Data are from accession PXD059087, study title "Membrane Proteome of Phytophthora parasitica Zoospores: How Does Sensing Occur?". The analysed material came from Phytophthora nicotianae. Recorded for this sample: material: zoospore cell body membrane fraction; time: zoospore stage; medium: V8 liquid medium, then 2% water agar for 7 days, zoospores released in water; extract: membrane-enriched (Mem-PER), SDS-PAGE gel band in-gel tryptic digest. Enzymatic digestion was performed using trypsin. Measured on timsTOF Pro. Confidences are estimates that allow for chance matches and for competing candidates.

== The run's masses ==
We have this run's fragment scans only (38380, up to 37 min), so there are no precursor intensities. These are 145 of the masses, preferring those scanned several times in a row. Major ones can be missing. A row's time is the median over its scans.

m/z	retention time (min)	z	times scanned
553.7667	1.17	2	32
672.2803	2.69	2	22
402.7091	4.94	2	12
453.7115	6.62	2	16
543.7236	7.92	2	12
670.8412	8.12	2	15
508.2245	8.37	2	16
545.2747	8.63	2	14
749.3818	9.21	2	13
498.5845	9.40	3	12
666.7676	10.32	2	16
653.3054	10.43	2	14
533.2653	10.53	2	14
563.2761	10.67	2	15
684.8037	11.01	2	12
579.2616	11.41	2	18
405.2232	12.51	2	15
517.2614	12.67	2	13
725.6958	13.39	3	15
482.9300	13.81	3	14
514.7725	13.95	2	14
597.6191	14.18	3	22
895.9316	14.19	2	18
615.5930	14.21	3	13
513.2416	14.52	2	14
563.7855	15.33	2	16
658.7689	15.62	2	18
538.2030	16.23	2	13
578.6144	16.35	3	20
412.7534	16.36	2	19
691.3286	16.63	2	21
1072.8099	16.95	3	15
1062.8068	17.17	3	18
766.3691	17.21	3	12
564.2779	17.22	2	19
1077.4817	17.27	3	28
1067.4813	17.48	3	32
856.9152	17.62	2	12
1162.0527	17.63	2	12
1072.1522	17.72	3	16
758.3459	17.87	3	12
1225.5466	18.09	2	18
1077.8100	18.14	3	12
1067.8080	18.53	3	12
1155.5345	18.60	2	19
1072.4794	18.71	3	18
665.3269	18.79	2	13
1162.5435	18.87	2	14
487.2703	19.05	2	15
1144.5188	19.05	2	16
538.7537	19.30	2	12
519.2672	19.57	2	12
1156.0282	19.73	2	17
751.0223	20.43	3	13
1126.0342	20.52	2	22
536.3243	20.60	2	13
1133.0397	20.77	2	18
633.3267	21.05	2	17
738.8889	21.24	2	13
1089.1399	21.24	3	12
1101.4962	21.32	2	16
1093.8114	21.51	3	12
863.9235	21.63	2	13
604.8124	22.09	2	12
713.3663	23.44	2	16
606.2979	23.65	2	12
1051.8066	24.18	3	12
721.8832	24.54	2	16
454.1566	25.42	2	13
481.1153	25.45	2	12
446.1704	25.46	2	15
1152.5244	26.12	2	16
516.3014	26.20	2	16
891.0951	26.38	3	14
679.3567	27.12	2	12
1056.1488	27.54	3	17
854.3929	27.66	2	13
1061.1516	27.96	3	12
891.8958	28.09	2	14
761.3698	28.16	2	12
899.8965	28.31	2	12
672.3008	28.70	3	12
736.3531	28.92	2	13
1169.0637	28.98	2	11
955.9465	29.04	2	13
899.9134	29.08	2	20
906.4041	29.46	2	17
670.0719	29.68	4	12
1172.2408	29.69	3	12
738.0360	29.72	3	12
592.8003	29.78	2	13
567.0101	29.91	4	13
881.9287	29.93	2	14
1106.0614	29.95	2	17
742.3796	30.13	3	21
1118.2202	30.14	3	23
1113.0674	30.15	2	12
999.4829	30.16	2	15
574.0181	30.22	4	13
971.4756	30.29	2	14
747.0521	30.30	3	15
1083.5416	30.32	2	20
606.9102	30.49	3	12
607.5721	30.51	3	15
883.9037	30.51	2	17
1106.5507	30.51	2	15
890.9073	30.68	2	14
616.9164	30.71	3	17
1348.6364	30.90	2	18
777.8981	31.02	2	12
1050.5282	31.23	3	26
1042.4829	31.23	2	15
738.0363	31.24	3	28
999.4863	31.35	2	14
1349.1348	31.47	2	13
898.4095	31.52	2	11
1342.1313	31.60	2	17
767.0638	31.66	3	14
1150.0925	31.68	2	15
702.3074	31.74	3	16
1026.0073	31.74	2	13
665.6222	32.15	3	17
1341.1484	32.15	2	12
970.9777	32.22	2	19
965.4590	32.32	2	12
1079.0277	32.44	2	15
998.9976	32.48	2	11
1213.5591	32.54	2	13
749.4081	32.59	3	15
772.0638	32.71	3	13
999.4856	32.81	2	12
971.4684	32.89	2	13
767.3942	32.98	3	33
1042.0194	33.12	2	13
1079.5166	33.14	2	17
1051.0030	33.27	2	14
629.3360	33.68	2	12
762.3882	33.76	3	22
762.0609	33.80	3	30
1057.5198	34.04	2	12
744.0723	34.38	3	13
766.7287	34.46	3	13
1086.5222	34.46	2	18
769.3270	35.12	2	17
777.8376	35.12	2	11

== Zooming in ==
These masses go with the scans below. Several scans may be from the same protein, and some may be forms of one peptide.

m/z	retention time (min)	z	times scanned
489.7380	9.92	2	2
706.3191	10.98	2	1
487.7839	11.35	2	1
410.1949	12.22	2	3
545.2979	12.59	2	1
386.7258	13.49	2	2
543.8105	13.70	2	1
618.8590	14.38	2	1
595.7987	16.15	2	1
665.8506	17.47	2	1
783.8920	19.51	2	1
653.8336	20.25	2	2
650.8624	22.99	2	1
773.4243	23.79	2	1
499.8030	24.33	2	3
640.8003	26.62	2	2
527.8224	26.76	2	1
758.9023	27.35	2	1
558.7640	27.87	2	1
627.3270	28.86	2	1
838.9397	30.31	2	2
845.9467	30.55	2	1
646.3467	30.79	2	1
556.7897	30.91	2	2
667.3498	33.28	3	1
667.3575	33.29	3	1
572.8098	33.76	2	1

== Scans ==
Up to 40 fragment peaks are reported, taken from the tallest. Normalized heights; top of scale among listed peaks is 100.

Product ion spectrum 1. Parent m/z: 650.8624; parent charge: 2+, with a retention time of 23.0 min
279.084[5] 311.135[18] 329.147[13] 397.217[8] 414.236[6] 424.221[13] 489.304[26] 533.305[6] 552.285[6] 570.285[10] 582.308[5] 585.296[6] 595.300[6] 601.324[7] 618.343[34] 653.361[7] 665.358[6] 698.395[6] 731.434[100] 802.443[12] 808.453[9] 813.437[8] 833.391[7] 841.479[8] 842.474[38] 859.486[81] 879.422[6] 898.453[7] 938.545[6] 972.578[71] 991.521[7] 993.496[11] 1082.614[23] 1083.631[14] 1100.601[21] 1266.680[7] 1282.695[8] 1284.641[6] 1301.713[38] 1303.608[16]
Peaks accounted for:
ion	m/z
y4	489.304
y5	618.343
y6	731.434
y7	859.486
y8	972.578
b3	329.147
b5	570.285
y5-NH3	601.324
y7-H2O	841.479
y7-NH3	842.474
y9-H2O	1082.614
b3-H2O	311.135
b4-H2O	424.221
b5-H2O	552.285
b6-H2O	665.358
Best hit: EAQLQLETLQK
Conf.: firm

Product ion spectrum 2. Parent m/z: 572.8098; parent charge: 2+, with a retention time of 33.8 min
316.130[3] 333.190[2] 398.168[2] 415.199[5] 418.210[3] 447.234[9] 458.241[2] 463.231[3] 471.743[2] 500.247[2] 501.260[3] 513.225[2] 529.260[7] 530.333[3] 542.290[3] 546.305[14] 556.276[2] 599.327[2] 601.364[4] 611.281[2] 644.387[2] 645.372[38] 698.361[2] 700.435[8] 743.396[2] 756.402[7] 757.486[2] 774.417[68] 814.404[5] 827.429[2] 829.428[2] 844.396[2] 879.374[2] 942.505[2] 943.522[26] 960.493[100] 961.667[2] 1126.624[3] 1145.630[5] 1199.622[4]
Peaks accounted for:
ion	m/z
y2	333.190
y3	447.234
y4	546.305
y5	645.372
y6	774.417
y7	960.493
b4	500.247
b5	599.327
y6-H2O	756.402
y7-H2O^2+	471.743
int WE	316.130
int WEV	415.199
Best hit: AIWEVVNWK
Conf.: firm

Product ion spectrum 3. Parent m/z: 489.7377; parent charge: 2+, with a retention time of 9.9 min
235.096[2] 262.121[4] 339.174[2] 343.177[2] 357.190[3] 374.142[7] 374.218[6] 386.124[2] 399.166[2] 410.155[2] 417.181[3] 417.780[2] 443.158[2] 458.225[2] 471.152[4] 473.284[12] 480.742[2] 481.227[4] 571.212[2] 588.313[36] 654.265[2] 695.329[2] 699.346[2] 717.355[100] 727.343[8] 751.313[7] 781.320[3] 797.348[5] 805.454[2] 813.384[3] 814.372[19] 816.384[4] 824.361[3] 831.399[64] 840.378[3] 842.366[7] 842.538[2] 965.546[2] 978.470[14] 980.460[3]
Peaks accounted for:
ion	m/z
y3	374.218
y4	473.284
y5	588.313
y6	717.355
y7	831.399
b2	262.121
y3-NH3	357.190
y6-H2O	699.346
y7-H2O	813.384
y7-NH3	814.372
b3-NH3	374.142
precursor-NH3^2+	481.227
precursor	978.470
Best hit: FNEDVQAR
Conf.: firm

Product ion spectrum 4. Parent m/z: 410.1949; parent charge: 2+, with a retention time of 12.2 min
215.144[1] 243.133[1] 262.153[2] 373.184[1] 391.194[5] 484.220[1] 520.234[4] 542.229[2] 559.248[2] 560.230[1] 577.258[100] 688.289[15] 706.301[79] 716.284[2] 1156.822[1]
Peaks accounted for:
ion	m/z
y3	391.194
y4	520.234
y5	577.258
y6	706.301
b2	243.133
y3-H2O	373.184
y5-H2O	559.248
y5-NH3	560.230
y6-H2O	688.289
Best hit: LEGEDTR
Conf.: good

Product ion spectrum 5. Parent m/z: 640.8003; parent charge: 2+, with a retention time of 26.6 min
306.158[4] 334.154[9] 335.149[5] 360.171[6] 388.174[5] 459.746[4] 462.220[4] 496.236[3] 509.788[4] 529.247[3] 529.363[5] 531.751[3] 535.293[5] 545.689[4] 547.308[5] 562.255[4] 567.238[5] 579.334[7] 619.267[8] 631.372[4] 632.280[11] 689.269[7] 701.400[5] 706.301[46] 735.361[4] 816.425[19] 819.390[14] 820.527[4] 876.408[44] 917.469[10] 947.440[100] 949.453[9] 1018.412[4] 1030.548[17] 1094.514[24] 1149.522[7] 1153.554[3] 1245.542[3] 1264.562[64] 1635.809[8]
Peaks accounted for:
ion	m/z
y5	619.267
y6	706.301
y7	819.390
y8	876.408
y9	947.440
y10	1094.514
b2	334.154
b4	462.220
y6-NH3	689.269
a2	306.158
precursor-NH3^2+	632.280
Best hit: WFAGISEEDAR
Conf.: firm

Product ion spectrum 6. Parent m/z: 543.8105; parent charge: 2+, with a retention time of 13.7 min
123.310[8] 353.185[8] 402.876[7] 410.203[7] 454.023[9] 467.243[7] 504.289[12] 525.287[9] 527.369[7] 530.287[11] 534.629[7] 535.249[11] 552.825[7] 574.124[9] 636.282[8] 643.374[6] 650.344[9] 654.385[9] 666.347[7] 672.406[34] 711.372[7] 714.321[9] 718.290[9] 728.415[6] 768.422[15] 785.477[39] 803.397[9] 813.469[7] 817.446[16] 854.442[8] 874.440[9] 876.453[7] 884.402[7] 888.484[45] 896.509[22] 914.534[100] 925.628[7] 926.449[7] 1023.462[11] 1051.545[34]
Peaks accounted for:
ion	m/z
y6	672.406
y7	785.477
y8	914.534
y8-H2O	896.509
Best hit: TAELQAQVVK
Conf.: good

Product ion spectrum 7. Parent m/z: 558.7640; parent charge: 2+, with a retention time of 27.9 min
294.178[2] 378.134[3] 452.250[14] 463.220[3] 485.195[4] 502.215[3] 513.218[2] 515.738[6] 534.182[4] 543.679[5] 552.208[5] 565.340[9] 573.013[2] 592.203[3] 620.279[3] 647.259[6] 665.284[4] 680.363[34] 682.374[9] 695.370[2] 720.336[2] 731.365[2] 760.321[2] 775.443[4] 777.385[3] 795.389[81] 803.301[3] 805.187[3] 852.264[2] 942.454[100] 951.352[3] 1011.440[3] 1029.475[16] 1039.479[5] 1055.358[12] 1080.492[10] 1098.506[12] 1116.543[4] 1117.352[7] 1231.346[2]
Peaks accounted for:
ion	m/z
y2	294.178
y4	452.250
y5	565.340
y6	680.363
y7	795.389
y8	942.454
y9	1029.475
b6	665.284
y7-H2O	777.385
y8-NH3^2+	463.220
b5-H2O	534.182
b6-H2O	647.259
Best hit: SSFDDISAFK
Conf.: firm

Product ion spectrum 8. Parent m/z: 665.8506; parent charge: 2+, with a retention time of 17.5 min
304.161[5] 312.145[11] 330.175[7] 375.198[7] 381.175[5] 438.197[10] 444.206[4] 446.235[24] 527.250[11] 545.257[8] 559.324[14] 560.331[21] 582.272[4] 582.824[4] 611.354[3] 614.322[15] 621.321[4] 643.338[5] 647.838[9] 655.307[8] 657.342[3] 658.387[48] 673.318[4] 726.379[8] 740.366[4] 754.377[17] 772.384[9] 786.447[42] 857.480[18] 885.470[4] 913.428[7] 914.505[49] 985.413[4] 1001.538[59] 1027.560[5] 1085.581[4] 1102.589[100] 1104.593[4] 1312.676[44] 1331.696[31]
Peaks accounted for:
ion	m/z
y2	304.161
y3	375.198
y4	446.235
y5	559.324
y6	658.387
y7	786.447
y8	857.480
y9	914.505
y10	1001.538
y11	1102.589
b6	545.257
b7	673.318
b8	772.384
b9	885.470
b6-H2O	527.250
b7-H2O	655.307
b8-H2O	754.377
precursor-NH3^2+	657.342
Best hit: EVTSGAQVLAAER
Conf.: firm

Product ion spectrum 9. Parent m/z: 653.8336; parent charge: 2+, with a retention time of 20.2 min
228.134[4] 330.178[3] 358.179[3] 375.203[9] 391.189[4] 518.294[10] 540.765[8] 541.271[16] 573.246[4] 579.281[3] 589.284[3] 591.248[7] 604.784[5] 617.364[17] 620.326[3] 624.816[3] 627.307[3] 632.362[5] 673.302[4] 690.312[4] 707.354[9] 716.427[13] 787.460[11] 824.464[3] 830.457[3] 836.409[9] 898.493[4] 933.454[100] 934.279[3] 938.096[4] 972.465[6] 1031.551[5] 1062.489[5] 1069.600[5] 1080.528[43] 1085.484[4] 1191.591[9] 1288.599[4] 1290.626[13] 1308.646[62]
Peaks accounted for:
ion	m/z
y5	518.294
y6	617.364
y7	716.427
y8	787.460
b5	591.248
b6	690.312
y9-NH3	898.493
Best hit: EFDQAVVGTVNK
Conf.: good

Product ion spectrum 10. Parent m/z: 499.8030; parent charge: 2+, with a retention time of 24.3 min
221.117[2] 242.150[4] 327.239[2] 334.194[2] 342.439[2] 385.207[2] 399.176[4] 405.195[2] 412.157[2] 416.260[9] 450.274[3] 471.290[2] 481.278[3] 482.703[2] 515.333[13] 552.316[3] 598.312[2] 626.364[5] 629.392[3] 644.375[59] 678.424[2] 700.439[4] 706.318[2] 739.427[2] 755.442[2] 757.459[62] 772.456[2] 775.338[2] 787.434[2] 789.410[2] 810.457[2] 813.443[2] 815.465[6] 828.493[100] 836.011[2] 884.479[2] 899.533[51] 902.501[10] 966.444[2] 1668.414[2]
Peaks accounted for:
ion	m/z
y3	416.260
y4	515.333
y5	644.375
y6	757.459
y7	828.493
y8	899.533
y8^2+	450.274
b3	242.150
y5-H2O	626.364
int AALE	385.207
Best hit: VAALEVQLR
Conf.: firm

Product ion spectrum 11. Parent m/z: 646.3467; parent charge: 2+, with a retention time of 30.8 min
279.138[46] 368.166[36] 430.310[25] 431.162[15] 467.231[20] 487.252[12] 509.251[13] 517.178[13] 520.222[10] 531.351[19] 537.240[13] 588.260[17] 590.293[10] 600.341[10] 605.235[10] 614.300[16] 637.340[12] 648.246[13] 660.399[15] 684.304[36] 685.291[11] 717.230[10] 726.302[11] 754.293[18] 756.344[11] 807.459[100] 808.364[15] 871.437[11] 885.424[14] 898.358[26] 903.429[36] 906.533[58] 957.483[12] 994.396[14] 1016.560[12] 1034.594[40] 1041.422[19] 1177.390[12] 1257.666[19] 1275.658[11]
Peaks accounted for:
ion	m/z
y4	430.310
y5	531.351
y6	660.399
y7	807.459
y8	906.533
y9	1034.594
y9-H2O	1016.560
b4-H2O	467.231
b5-H2O	614.300
b8-H2O	957.483
precursor-H2O^2+	637.340
Best hit: EQQVFETLIGK
Conf.: firm

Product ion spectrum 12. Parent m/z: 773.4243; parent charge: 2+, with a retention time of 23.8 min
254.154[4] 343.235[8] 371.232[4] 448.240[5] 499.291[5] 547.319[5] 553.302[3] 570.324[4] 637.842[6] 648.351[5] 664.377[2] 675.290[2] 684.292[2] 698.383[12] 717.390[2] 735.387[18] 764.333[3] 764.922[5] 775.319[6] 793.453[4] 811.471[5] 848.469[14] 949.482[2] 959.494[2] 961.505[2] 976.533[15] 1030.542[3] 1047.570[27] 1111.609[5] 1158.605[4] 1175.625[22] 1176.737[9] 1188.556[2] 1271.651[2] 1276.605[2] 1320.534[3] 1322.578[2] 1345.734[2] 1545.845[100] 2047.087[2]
Peaks accounted for:
ion	m/z
y4	448.240
y6	648.351
y7	735.387
y8	848.469
y9	976.533
y10	1047.570
y11	1175.625
y12^2+	637.842
y13	1345.734
b4	371.232
b5	499.291
b6	570.324
b7	698.383
b8	811.471
y9-NH3	959.494
y10-NH3	1030.542
y11-NH3	1158.605
b3-H2O	254.154
b6-NH3	553.302
b8-H2O	793.453
a4	343.235
precursor-NH3^2+	764.922
precursor	1545.845
Best hit: LSAVQAQISTVTAEK
Conf.: firm

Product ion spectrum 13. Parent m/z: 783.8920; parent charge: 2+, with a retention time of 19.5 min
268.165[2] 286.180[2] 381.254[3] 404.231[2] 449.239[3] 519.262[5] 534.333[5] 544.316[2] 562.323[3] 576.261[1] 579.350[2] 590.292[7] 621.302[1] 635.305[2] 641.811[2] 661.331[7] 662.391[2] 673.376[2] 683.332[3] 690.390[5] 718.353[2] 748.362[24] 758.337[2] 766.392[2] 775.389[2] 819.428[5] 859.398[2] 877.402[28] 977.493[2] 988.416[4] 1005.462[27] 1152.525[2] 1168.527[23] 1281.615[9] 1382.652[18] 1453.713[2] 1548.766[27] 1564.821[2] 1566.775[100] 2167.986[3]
Peaks accounted for:
ion	m/z
y4	404.231
y5	519.262
y6	590.292
y7	661.331
y8	748.362
y9	877.402
y10	1005.462
y11	1168.527
y12	1281.615
y13	1382.652
y14	1453.713
b3	286.180
b5	562.323
b6	690.390
b7	819.428
b9	977.493
y9-H2O	859.398
y10-NH3	988.416
y11-NH3^2+	576.261
y14-H2O^2+	718.353
b3-H2O	268.165
b4-H2O	381.254
b5-H2O	544.316
a5	534.333
a6	662.391
precursor-NH3^2+	775.389
precursor	1566.775
int ATLY	449.239
Best hit: LATLYQESAADASAR
Conf.: firm

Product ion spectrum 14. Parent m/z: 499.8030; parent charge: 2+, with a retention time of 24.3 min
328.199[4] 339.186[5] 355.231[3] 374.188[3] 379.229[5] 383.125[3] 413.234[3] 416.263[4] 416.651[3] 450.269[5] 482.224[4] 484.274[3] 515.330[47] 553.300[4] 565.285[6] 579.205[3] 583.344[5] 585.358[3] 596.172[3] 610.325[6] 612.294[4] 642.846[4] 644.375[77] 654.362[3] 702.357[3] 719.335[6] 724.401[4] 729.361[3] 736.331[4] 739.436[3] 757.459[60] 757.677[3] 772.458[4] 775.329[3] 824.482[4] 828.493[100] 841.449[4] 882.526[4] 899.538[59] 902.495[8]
The same precursor as scan 10 and at about the same time. The peaks in common include scan 10's y3, y4, y5, y6, y7, y8 and y8^2+.
Peaks accounted for:
ion	m/z
y3	416.263
y4	515.330
y5	644.375
y6	757.459
y6^2+	379.229
y7	828.493
y8	899.538
y8^2+	450.269
b4	355.231
b5	484.274
b6	583.344
b8	824.482
y6-H2O	739.436
Best hit: VAALEVQLR
Conf.: firm

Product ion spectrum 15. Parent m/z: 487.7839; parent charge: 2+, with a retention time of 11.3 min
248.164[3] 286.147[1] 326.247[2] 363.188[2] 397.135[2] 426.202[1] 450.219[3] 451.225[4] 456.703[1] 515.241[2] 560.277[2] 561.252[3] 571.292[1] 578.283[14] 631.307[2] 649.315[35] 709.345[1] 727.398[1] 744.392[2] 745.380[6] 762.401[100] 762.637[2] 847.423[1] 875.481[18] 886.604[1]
Peaks accounted for:
ion	m/z
y2	248.164
y3	363.188
y4	450.219
y5	578.283
y6	649.315
y7	762.401
y8	875.481
b3	326.247
b7	727.398
y5-H2O	560.277
y5-NH3	561.252
y6-H2O	631.307
y7-H2O	744.392
y7-NH3	745.380
Best hit: VLLAQSDTK
Conf.: firm

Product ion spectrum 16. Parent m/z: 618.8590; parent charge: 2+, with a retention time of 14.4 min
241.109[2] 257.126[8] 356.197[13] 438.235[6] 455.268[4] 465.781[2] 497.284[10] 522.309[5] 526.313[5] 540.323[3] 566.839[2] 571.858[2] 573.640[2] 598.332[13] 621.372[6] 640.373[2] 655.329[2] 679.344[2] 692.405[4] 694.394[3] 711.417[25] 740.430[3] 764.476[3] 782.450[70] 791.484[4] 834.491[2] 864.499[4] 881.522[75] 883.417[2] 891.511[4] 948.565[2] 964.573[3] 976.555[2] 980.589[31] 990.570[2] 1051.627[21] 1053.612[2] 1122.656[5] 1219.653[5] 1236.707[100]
Peaks accounted for:
ion	m/z
y4	497.284
y5	598.332
y6	711.417
y7	782.450
y8	881.522
y9	980.589
y10	1051.627
y10^2+	526.313
y11	1122.656
b3	257.126
b4	356.197
b5	455.268
b8	740.430
b10	976.555
y6-NH3	694.394
y8-NH3	864.499
b5-NH3	438.235
b7-H2O	621.372
a10	948.565
precursor	1236.707
Best hit: NAAVVALTHVNK
Conf.: firm

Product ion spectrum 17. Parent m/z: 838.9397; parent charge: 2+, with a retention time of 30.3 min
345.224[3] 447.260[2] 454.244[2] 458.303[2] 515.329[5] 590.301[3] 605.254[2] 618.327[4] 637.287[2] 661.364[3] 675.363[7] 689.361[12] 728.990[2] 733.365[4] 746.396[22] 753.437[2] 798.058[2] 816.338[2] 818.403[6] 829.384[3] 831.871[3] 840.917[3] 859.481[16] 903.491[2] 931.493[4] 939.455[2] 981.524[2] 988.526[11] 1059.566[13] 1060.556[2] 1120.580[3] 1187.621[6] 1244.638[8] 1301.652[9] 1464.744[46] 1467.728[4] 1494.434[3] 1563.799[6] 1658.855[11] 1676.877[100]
Peaks accounted for:
ion	m/z
y3	345.224
y4	458.303
y5	515.329
y6	675.363
y7	746.396
y8	859.481
y9	988.526
y10	1059.566
y12	1187.621
y13	1244.638
y14	1301.652
y15	1464.744
y16	1563.799
b7	618.327
b8	689.361
b9	818.403
b10	931.493
a8	661.364
a10	903.491
precursor	1676.877
Best hit: IVYGGGAAEIAC(cam)GIAVR
Conf.: firm

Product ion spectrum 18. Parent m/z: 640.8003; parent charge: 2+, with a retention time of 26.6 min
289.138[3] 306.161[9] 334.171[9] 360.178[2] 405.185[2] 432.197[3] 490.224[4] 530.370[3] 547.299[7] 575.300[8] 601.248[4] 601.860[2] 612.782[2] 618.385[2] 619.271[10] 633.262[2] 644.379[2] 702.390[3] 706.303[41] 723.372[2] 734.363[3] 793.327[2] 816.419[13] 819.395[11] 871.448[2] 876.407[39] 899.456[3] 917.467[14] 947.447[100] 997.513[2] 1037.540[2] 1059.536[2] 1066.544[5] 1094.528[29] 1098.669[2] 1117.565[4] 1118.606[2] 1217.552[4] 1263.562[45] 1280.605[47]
The same precursor as scan 5 and at about the same time. Shared peaks include that scan's y5, y6, y7, y8, y9 and y10.
Peaks accounted for:
ion	m/z
y4	490.224
y5	619.271
y6	706.303
y7	819.395
y8	876.407
y9	947.447
y10	1094.528
b5	575.300
a2	306.161
Best hit: WFAGISEEDAR
Conf.: firm

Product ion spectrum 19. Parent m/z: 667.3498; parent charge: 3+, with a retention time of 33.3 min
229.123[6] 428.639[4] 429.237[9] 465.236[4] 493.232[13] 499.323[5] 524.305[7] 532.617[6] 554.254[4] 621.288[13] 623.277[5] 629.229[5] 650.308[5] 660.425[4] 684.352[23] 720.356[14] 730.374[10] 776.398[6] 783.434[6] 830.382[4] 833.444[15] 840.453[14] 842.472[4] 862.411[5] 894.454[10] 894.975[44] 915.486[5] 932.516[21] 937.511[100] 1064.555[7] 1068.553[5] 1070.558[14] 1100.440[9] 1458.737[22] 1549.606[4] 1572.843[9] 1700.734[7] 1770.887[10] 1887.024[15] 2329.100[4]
Peaks accounted for:
ion	m/z
y7	783.434
y8	840.453
y9	937.511
y10	1068.553
y13	1458.737
y16^2+	894.454
b4	429.237
b7	833.444
b8	932.516
y5-NH3	554.254
y16-NH3	1770.887
b5-H2O	524.305
b8-NH3	915.486
int DTIY	493.232
Best hit: IVDTIYQVMPGVLTEHGK
Conf.: good

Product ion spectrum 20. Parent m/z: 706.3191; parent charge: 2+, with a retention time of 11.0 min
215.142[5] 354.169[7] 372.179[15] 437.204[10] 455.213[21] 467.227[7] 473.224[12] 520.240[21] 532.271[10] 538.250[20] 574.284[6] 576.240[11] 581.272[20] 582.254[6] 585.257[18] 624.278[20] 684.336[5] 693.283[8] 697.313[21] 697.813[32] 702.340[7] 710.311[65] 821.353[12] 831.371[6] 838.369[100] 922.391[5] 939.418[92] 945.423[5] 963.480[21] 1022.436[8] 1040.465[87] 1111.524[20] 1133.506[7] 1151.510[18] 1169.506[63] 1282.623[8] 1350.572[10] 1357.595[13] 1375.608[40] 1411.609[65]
Peaks accounted for:
ion	m/z
y3	467.227
y4	581.272
y5	710.311
y6	838.369
y7	939.418
y8	1040.465
y9	1169.506
y9^2+	585.257
b3	372.179
b4	473.224
b7	831.371
b8	945.423
y5-NH3	693.283
y7-NH3	922.391
b3-H2O	354.169
b4-H2O	455.213
a2	215.142
precursor-H2O^2+	697.313
precursor-NH3^2+	697.813
Best hit: ELETTQENYER
Conf.: firm

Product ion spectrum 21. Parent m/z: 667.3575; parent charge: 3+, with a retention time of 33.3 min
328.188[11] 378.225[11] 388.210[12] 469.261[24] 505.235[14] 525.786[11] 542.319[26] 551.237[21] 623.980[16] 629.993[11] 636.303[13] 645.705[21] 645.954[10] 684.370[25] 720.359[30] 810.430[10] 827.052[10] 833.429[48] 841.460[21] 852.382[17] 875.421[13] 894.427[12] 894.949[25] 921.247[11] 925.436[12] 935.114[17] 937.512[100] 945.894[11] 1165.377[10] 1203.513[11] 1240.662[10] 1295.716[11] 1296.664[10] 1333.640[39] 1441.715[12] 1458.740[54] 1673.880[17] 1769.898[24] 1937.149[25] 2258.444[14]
Peaks accounted for:
ion	m/z
y6	684.370
y9	937.512
y9^2+	469.261
y13	1458.740
b3	328.188
b5	542.319
y13-NH3	1441.715
y16-H2O	1769.898
Best hit: IVDTIYQVMPGVLTEHGK
Conf.: good

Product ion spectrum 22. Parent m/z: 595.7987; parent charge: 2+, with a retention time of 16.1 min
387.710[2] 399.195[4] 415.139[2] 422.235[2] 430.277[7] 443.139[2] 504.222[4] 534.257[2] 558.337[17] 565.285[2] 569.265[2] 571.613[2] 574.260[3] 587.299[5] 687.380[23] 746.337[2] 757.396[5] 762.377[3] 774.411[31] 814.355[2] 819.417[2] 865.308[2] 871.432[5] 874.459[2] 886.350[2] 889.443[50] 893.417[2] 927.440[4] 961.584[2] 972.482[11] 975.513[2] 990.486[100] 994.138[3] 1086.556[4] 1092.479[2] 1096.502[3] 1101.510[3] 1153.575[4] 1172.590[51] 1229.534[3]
Peaks accounted for:
ion	m/z
y4	430.277
y5	558.337
y6	687.380
y7	774.411
y7^2+	387.710
y8	889.443
y9	990.486
y8-H2O	871.432
y9-H2O	972.482
b8-H2O	814.355
b9-H2O	927.440
Best hit: SLTDSEQALAR
Conf.: good

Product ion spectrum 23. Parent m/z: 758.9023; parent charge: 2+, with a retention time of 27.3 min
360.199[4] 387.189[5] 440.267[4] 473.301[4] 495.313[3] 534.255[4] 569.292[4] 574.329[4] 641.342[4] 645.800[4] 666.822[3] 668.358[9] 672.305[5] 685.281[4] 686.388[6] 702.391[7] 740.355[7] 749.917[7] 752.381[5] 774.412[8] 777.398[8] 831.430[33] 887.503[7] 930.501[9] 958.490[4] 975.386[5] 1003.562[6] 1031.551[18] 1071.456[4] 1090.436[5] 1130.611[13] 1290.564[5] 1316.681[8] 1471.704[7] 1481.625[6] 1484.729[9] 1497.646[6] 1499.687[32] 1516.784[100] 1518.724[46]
Peaks accounted for:
ion	m/z
y4	360.199
y6	574.329
y7	702.391
y8	831.430
y9	930.501
y10	1031.551
y11	1130.611
y13	1316.681
b4	387.189
b6-H2O	569.292
b7-H2O	668.358
Best hit: SLGEVTVEQTLGGAR
Conf.: firm

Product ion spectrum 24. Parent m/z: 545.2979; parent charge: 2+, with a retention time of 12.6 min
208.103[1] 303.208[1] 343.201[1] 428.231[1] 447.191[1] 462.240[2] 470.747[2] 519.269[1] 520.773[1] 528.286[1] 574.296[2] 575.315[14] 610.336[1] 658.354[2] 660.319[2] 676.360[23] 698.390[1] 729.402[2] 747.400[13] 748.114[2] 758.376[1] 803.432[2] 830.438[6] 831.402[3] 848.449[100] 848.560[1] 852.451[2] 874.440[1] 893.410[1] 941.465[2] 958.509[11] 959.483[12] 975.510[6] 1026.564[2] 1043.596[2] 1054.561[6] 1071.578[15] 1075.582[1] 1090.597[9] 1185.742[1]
Peaks accounted for:
ion	m/z
y5	575.315
y6	676.360
y7	747.400
y8	848.449
b3	343.201
y6-H2O	658.354
y8-H2O	830.438
y9-NH3	959.483
Best hit: LQTATSLAER
Conf.: good

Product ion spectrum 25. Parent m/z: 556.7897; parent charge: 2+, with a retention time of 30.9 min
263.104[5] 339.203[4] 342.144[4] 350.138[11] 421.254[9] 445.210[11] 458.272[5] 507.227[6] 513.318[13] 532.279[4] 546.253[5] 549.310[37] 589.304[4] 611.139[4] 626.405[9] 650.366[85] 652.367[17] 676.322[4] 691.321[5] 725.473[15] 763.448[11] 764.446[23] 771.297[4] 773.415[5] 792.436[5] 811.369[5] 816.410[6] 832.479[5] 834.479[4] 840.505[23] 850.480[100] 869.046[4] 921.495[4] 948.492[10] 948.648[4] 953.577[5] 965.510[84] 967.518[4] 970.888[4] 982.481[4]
Peaks accounted for:
ion	m/z
y3	421.254
y4	549.310
y5	650.366
y6	763.448
y7	850.480
y8	965.510
b2	263.104
b3	350.138
y7-H2O	832.479
y8-NH3	948.492
b4-H2O	445.210
b5-H2O	546.253
Best hit: FDSLTQVFR
Conf.: firm
Likely interfering peptide: SALDVLPLQR/2 at m/z 556.32, with y4 513.318, y5 626.405, y6 725.473, y8 953.577

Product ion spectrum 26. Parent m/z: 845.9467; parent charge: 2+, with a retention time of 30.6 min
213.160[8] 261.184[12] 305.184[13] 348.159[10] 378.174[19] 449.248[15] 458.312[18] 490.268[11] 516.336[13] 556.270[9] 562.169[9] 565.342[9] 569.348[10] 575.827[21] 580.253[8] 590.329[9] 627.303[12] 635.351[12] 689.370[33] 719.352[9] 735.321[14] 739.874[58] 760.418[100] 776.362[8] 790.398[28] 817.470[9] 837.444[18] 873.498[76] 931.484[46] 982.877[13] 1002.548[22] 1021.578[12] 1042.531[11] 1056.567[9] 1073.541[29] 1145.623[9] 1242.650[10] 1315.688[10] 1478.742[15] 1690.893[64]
Peaks accounted for:
ion	m/z
y4	458.312
y7	760.418
y8	873.498
y9	1002.548
y14	1315.688
y15	1478.742
y15^2+	739.874
b2	213.160
b5	490.268
b8	689.370
b10	931.484
y10-NH3	1056.567
precursor-NH3^2+	837.444
precursor	1690.893
Best hit: IVYGGGAAEIAC(pam)GIAVR
Conf.: speculative

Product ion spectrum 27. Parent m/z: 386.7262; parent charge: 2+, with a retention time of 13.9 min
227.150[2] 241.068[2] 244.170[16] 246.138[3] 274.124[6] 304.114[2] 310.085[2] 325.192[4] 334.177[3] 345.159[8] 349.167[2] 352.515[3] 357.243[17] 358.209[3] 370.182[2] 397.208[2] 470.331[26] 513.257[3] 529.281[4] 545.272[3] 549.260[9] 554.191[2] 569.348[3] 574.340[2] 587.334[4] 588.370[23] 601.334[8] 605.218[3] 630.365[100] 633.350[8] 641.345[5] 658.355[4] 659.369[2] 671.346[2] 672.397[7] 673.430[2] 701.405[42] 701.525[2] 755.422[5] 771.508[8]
Peaks accounted for:
ion	m/z
y2	244.170
y3	357.243
y4	470.331
y5	630.365
y6	701.405
b5	529.281
int C(cam)L	274.124
int AC(cam)L	345.159
Best hit: AAC(cam)LLPK
Conf.: fair

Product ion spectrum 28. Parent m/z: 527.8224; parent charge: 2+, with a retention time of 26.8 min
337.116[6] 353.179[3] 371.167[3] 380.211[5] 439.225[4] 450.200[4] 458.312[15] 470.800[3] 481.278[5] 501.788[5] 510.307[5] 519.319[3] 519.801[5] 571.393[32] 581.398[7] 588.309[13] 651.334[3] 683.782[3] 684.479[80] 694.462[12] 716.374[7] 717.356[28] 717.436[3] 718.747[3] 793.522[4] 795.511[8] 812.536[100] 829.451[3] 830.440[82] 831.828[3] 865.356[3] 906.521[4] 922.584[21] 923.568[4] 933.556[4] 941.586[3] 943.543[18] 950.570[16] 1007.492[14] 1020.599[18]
Peaks accounted for:
ion	m/z
y4	458.312
y5	571.393
y6	684.479
y7	812.536
y8^2+	470.800
b3	371.167
y7-NH3	795.511
y8-NH3	923.568
Best hit: NQQLLAVIR
Conf.: good

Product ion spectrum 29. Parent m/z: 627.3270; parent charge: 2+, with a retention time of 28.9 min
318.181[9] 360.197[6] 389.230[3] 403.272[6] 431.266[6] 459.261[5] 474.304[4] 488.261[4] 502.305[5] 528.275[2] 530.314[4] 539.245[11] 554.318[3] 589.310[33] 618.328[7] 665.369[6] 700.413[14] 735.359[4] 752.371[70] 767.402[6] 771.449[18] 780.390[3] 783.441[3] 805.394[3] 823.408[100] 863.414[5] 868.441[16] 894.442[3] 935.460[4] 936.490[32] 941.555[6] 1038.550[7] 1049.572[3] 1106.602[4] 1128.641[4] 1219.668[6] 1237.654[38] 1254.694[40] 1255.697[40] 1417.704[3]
Peaks accounted for:
ion	m/z
y3	360.197
y4	488.261
y5	589.310
y6	752.371
y7	823.408
y8	936.490
y9	1049.572
y10	1106.602
b3	318.181
b4	431.266
b5	502.305
b6	665.369
y7-H2O	805.394
a4	403.272
precursor-H2O^2+	618.328
Best hit: FGLLAYTQQGR
Conf.: good

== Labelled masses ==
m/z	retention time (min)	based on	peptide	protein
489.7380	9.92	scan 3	FNEDVQAR	60S ribosomal protein L7a (W2IJC0)
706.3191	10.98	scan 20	ELETTQENYER	Uncharacterized protein (W2JYX5)
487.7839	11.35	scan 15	VLLAQSDTK	Uncharacterized protein (W2JYX5)
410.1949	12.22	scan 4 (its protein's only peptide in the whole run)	LEGEDTR	Dynein heavy chain (A0A0W8AXN2) (rests on one peptide)
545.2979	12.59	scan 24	LQTATSLAER	Uncharacterized protein (W2JYX5)
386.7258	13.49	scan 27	AAC(cam)LLPK (uncertain)	-
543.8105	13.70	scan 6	TAELQAQVVK	C2 NT-type domain-containing protein (W2J225)
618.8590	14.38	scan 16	NAAVVALTHVNK	60S ribosomal protein L7a (W2IJC0)
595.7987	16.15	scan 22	SLTDSEQALAR	Uncharacterized protein (W2JYX5)
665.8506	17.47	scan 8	EVTSGAQVLAAER	Uncharacterized protein (W2JYX5)
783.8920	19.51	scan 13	LATLYQESAADASAR	Uncharacterized protein (W2JYX5)
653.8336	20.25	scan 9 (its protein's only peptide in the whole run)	EFDQAVVGTVNK	Acetyl-coenzyme A synthetase (A0A0W8AXU8) (rests on one peptide)
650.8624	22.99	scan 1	EAQLQLETLQK	Uncharacterized protein (W2JYX5)
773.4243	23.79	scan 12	LSAVQAQISTVTAEK	Uncharacterized protein (W2JYX5)
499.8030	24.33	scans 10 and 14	VAALEVQLR	Uncharacterized protein (W2JYX5)
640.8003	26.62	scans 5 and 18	WFAGISEEDAR	Valine--tRNA ligase, mitochondrial (W2MSA0)
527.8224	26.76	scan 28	NQQLLAVIR	Uncharacterized protein (W2JYX5)
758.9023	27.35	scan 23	SLGEVTVEQTLGGAR	Citrate synthase (W2NG86)
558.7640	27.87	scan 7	SSFDDISAFK	Ras protein 1 (W2MSC6)
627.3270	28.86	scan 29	FGLLAYTQQGR	Valine--tRNA ligase, mitochondrial (W2MSA0)
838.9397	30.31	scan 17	IVYGGGAAEIAC(cam)GIAVR	T-complex protein 1 subunit epsilon (A0A0W8CZB5)
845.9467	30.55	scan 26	IVYGGGAAEIAC(pam)GIAVR (only a guess)	T-complex protein 1 subunit epsilon (A0A0W8CZB5), if the peptide is right
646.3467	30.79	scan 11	EQQVFETLIGK	T-complex protein 1 subunit epsilon (A0A0W8CZB5)
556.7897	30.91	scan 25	FDSLTQVFR	60S ribosomal protein L7a (W2IJC0)
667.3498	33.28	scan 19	IVDTIYQVMPGVLTEHGK	Citrate synthase (W2NG86)
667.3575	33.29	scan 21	IVDTIYQVMPGVLTEHGK	Citrate synthase (W2NG86)
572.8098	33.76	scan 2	AIWEVVNWK	Superoxide dismutase [Fe] (W2MI28)

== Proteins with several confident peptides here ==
- Scans 1, 8, 10, 12, 13, 14, 15, 20, 22, 24 and 28: 10 peptides of Uncharacterized protein (L917_21068, W2JYX5). These scans cover residues 91-100, 252-266, 280-290, 509-517, 603-611, 833-845, 908-916, 1048-1058, 1104-1114 and 1438-1452 of its 1893 residues.
- Scans 3, 16 and 25: 3 peptides of 60S ribosomal protein L7a (AM587_10014639, W2IJC0). These scans cover residues 195-206, 212-220 and 223-230 of its 263 residues.
- Scans 5, 18 and 29: 2 peptides of Valine--tRNA ligase, mitochondrial (L914_14613, W2MSA0). These scans cover residues 563-573 and 733-743 of its 1074 residues.
- Scans 11 and 17: 2 peptides of T-complex protein 1 subunit epsilon (AM587_10003915, A0A0W8CZB5). These scans cover residues 414-430 and 499-509 of its 536 residues. Scan 26 may belong here too.
- Scans 19, 21 and 23: 2 peptides of Citrate synthase (AM588_10007432, W2NG86). These scans cover residues 57-71 and 375-392 of its 464 residues.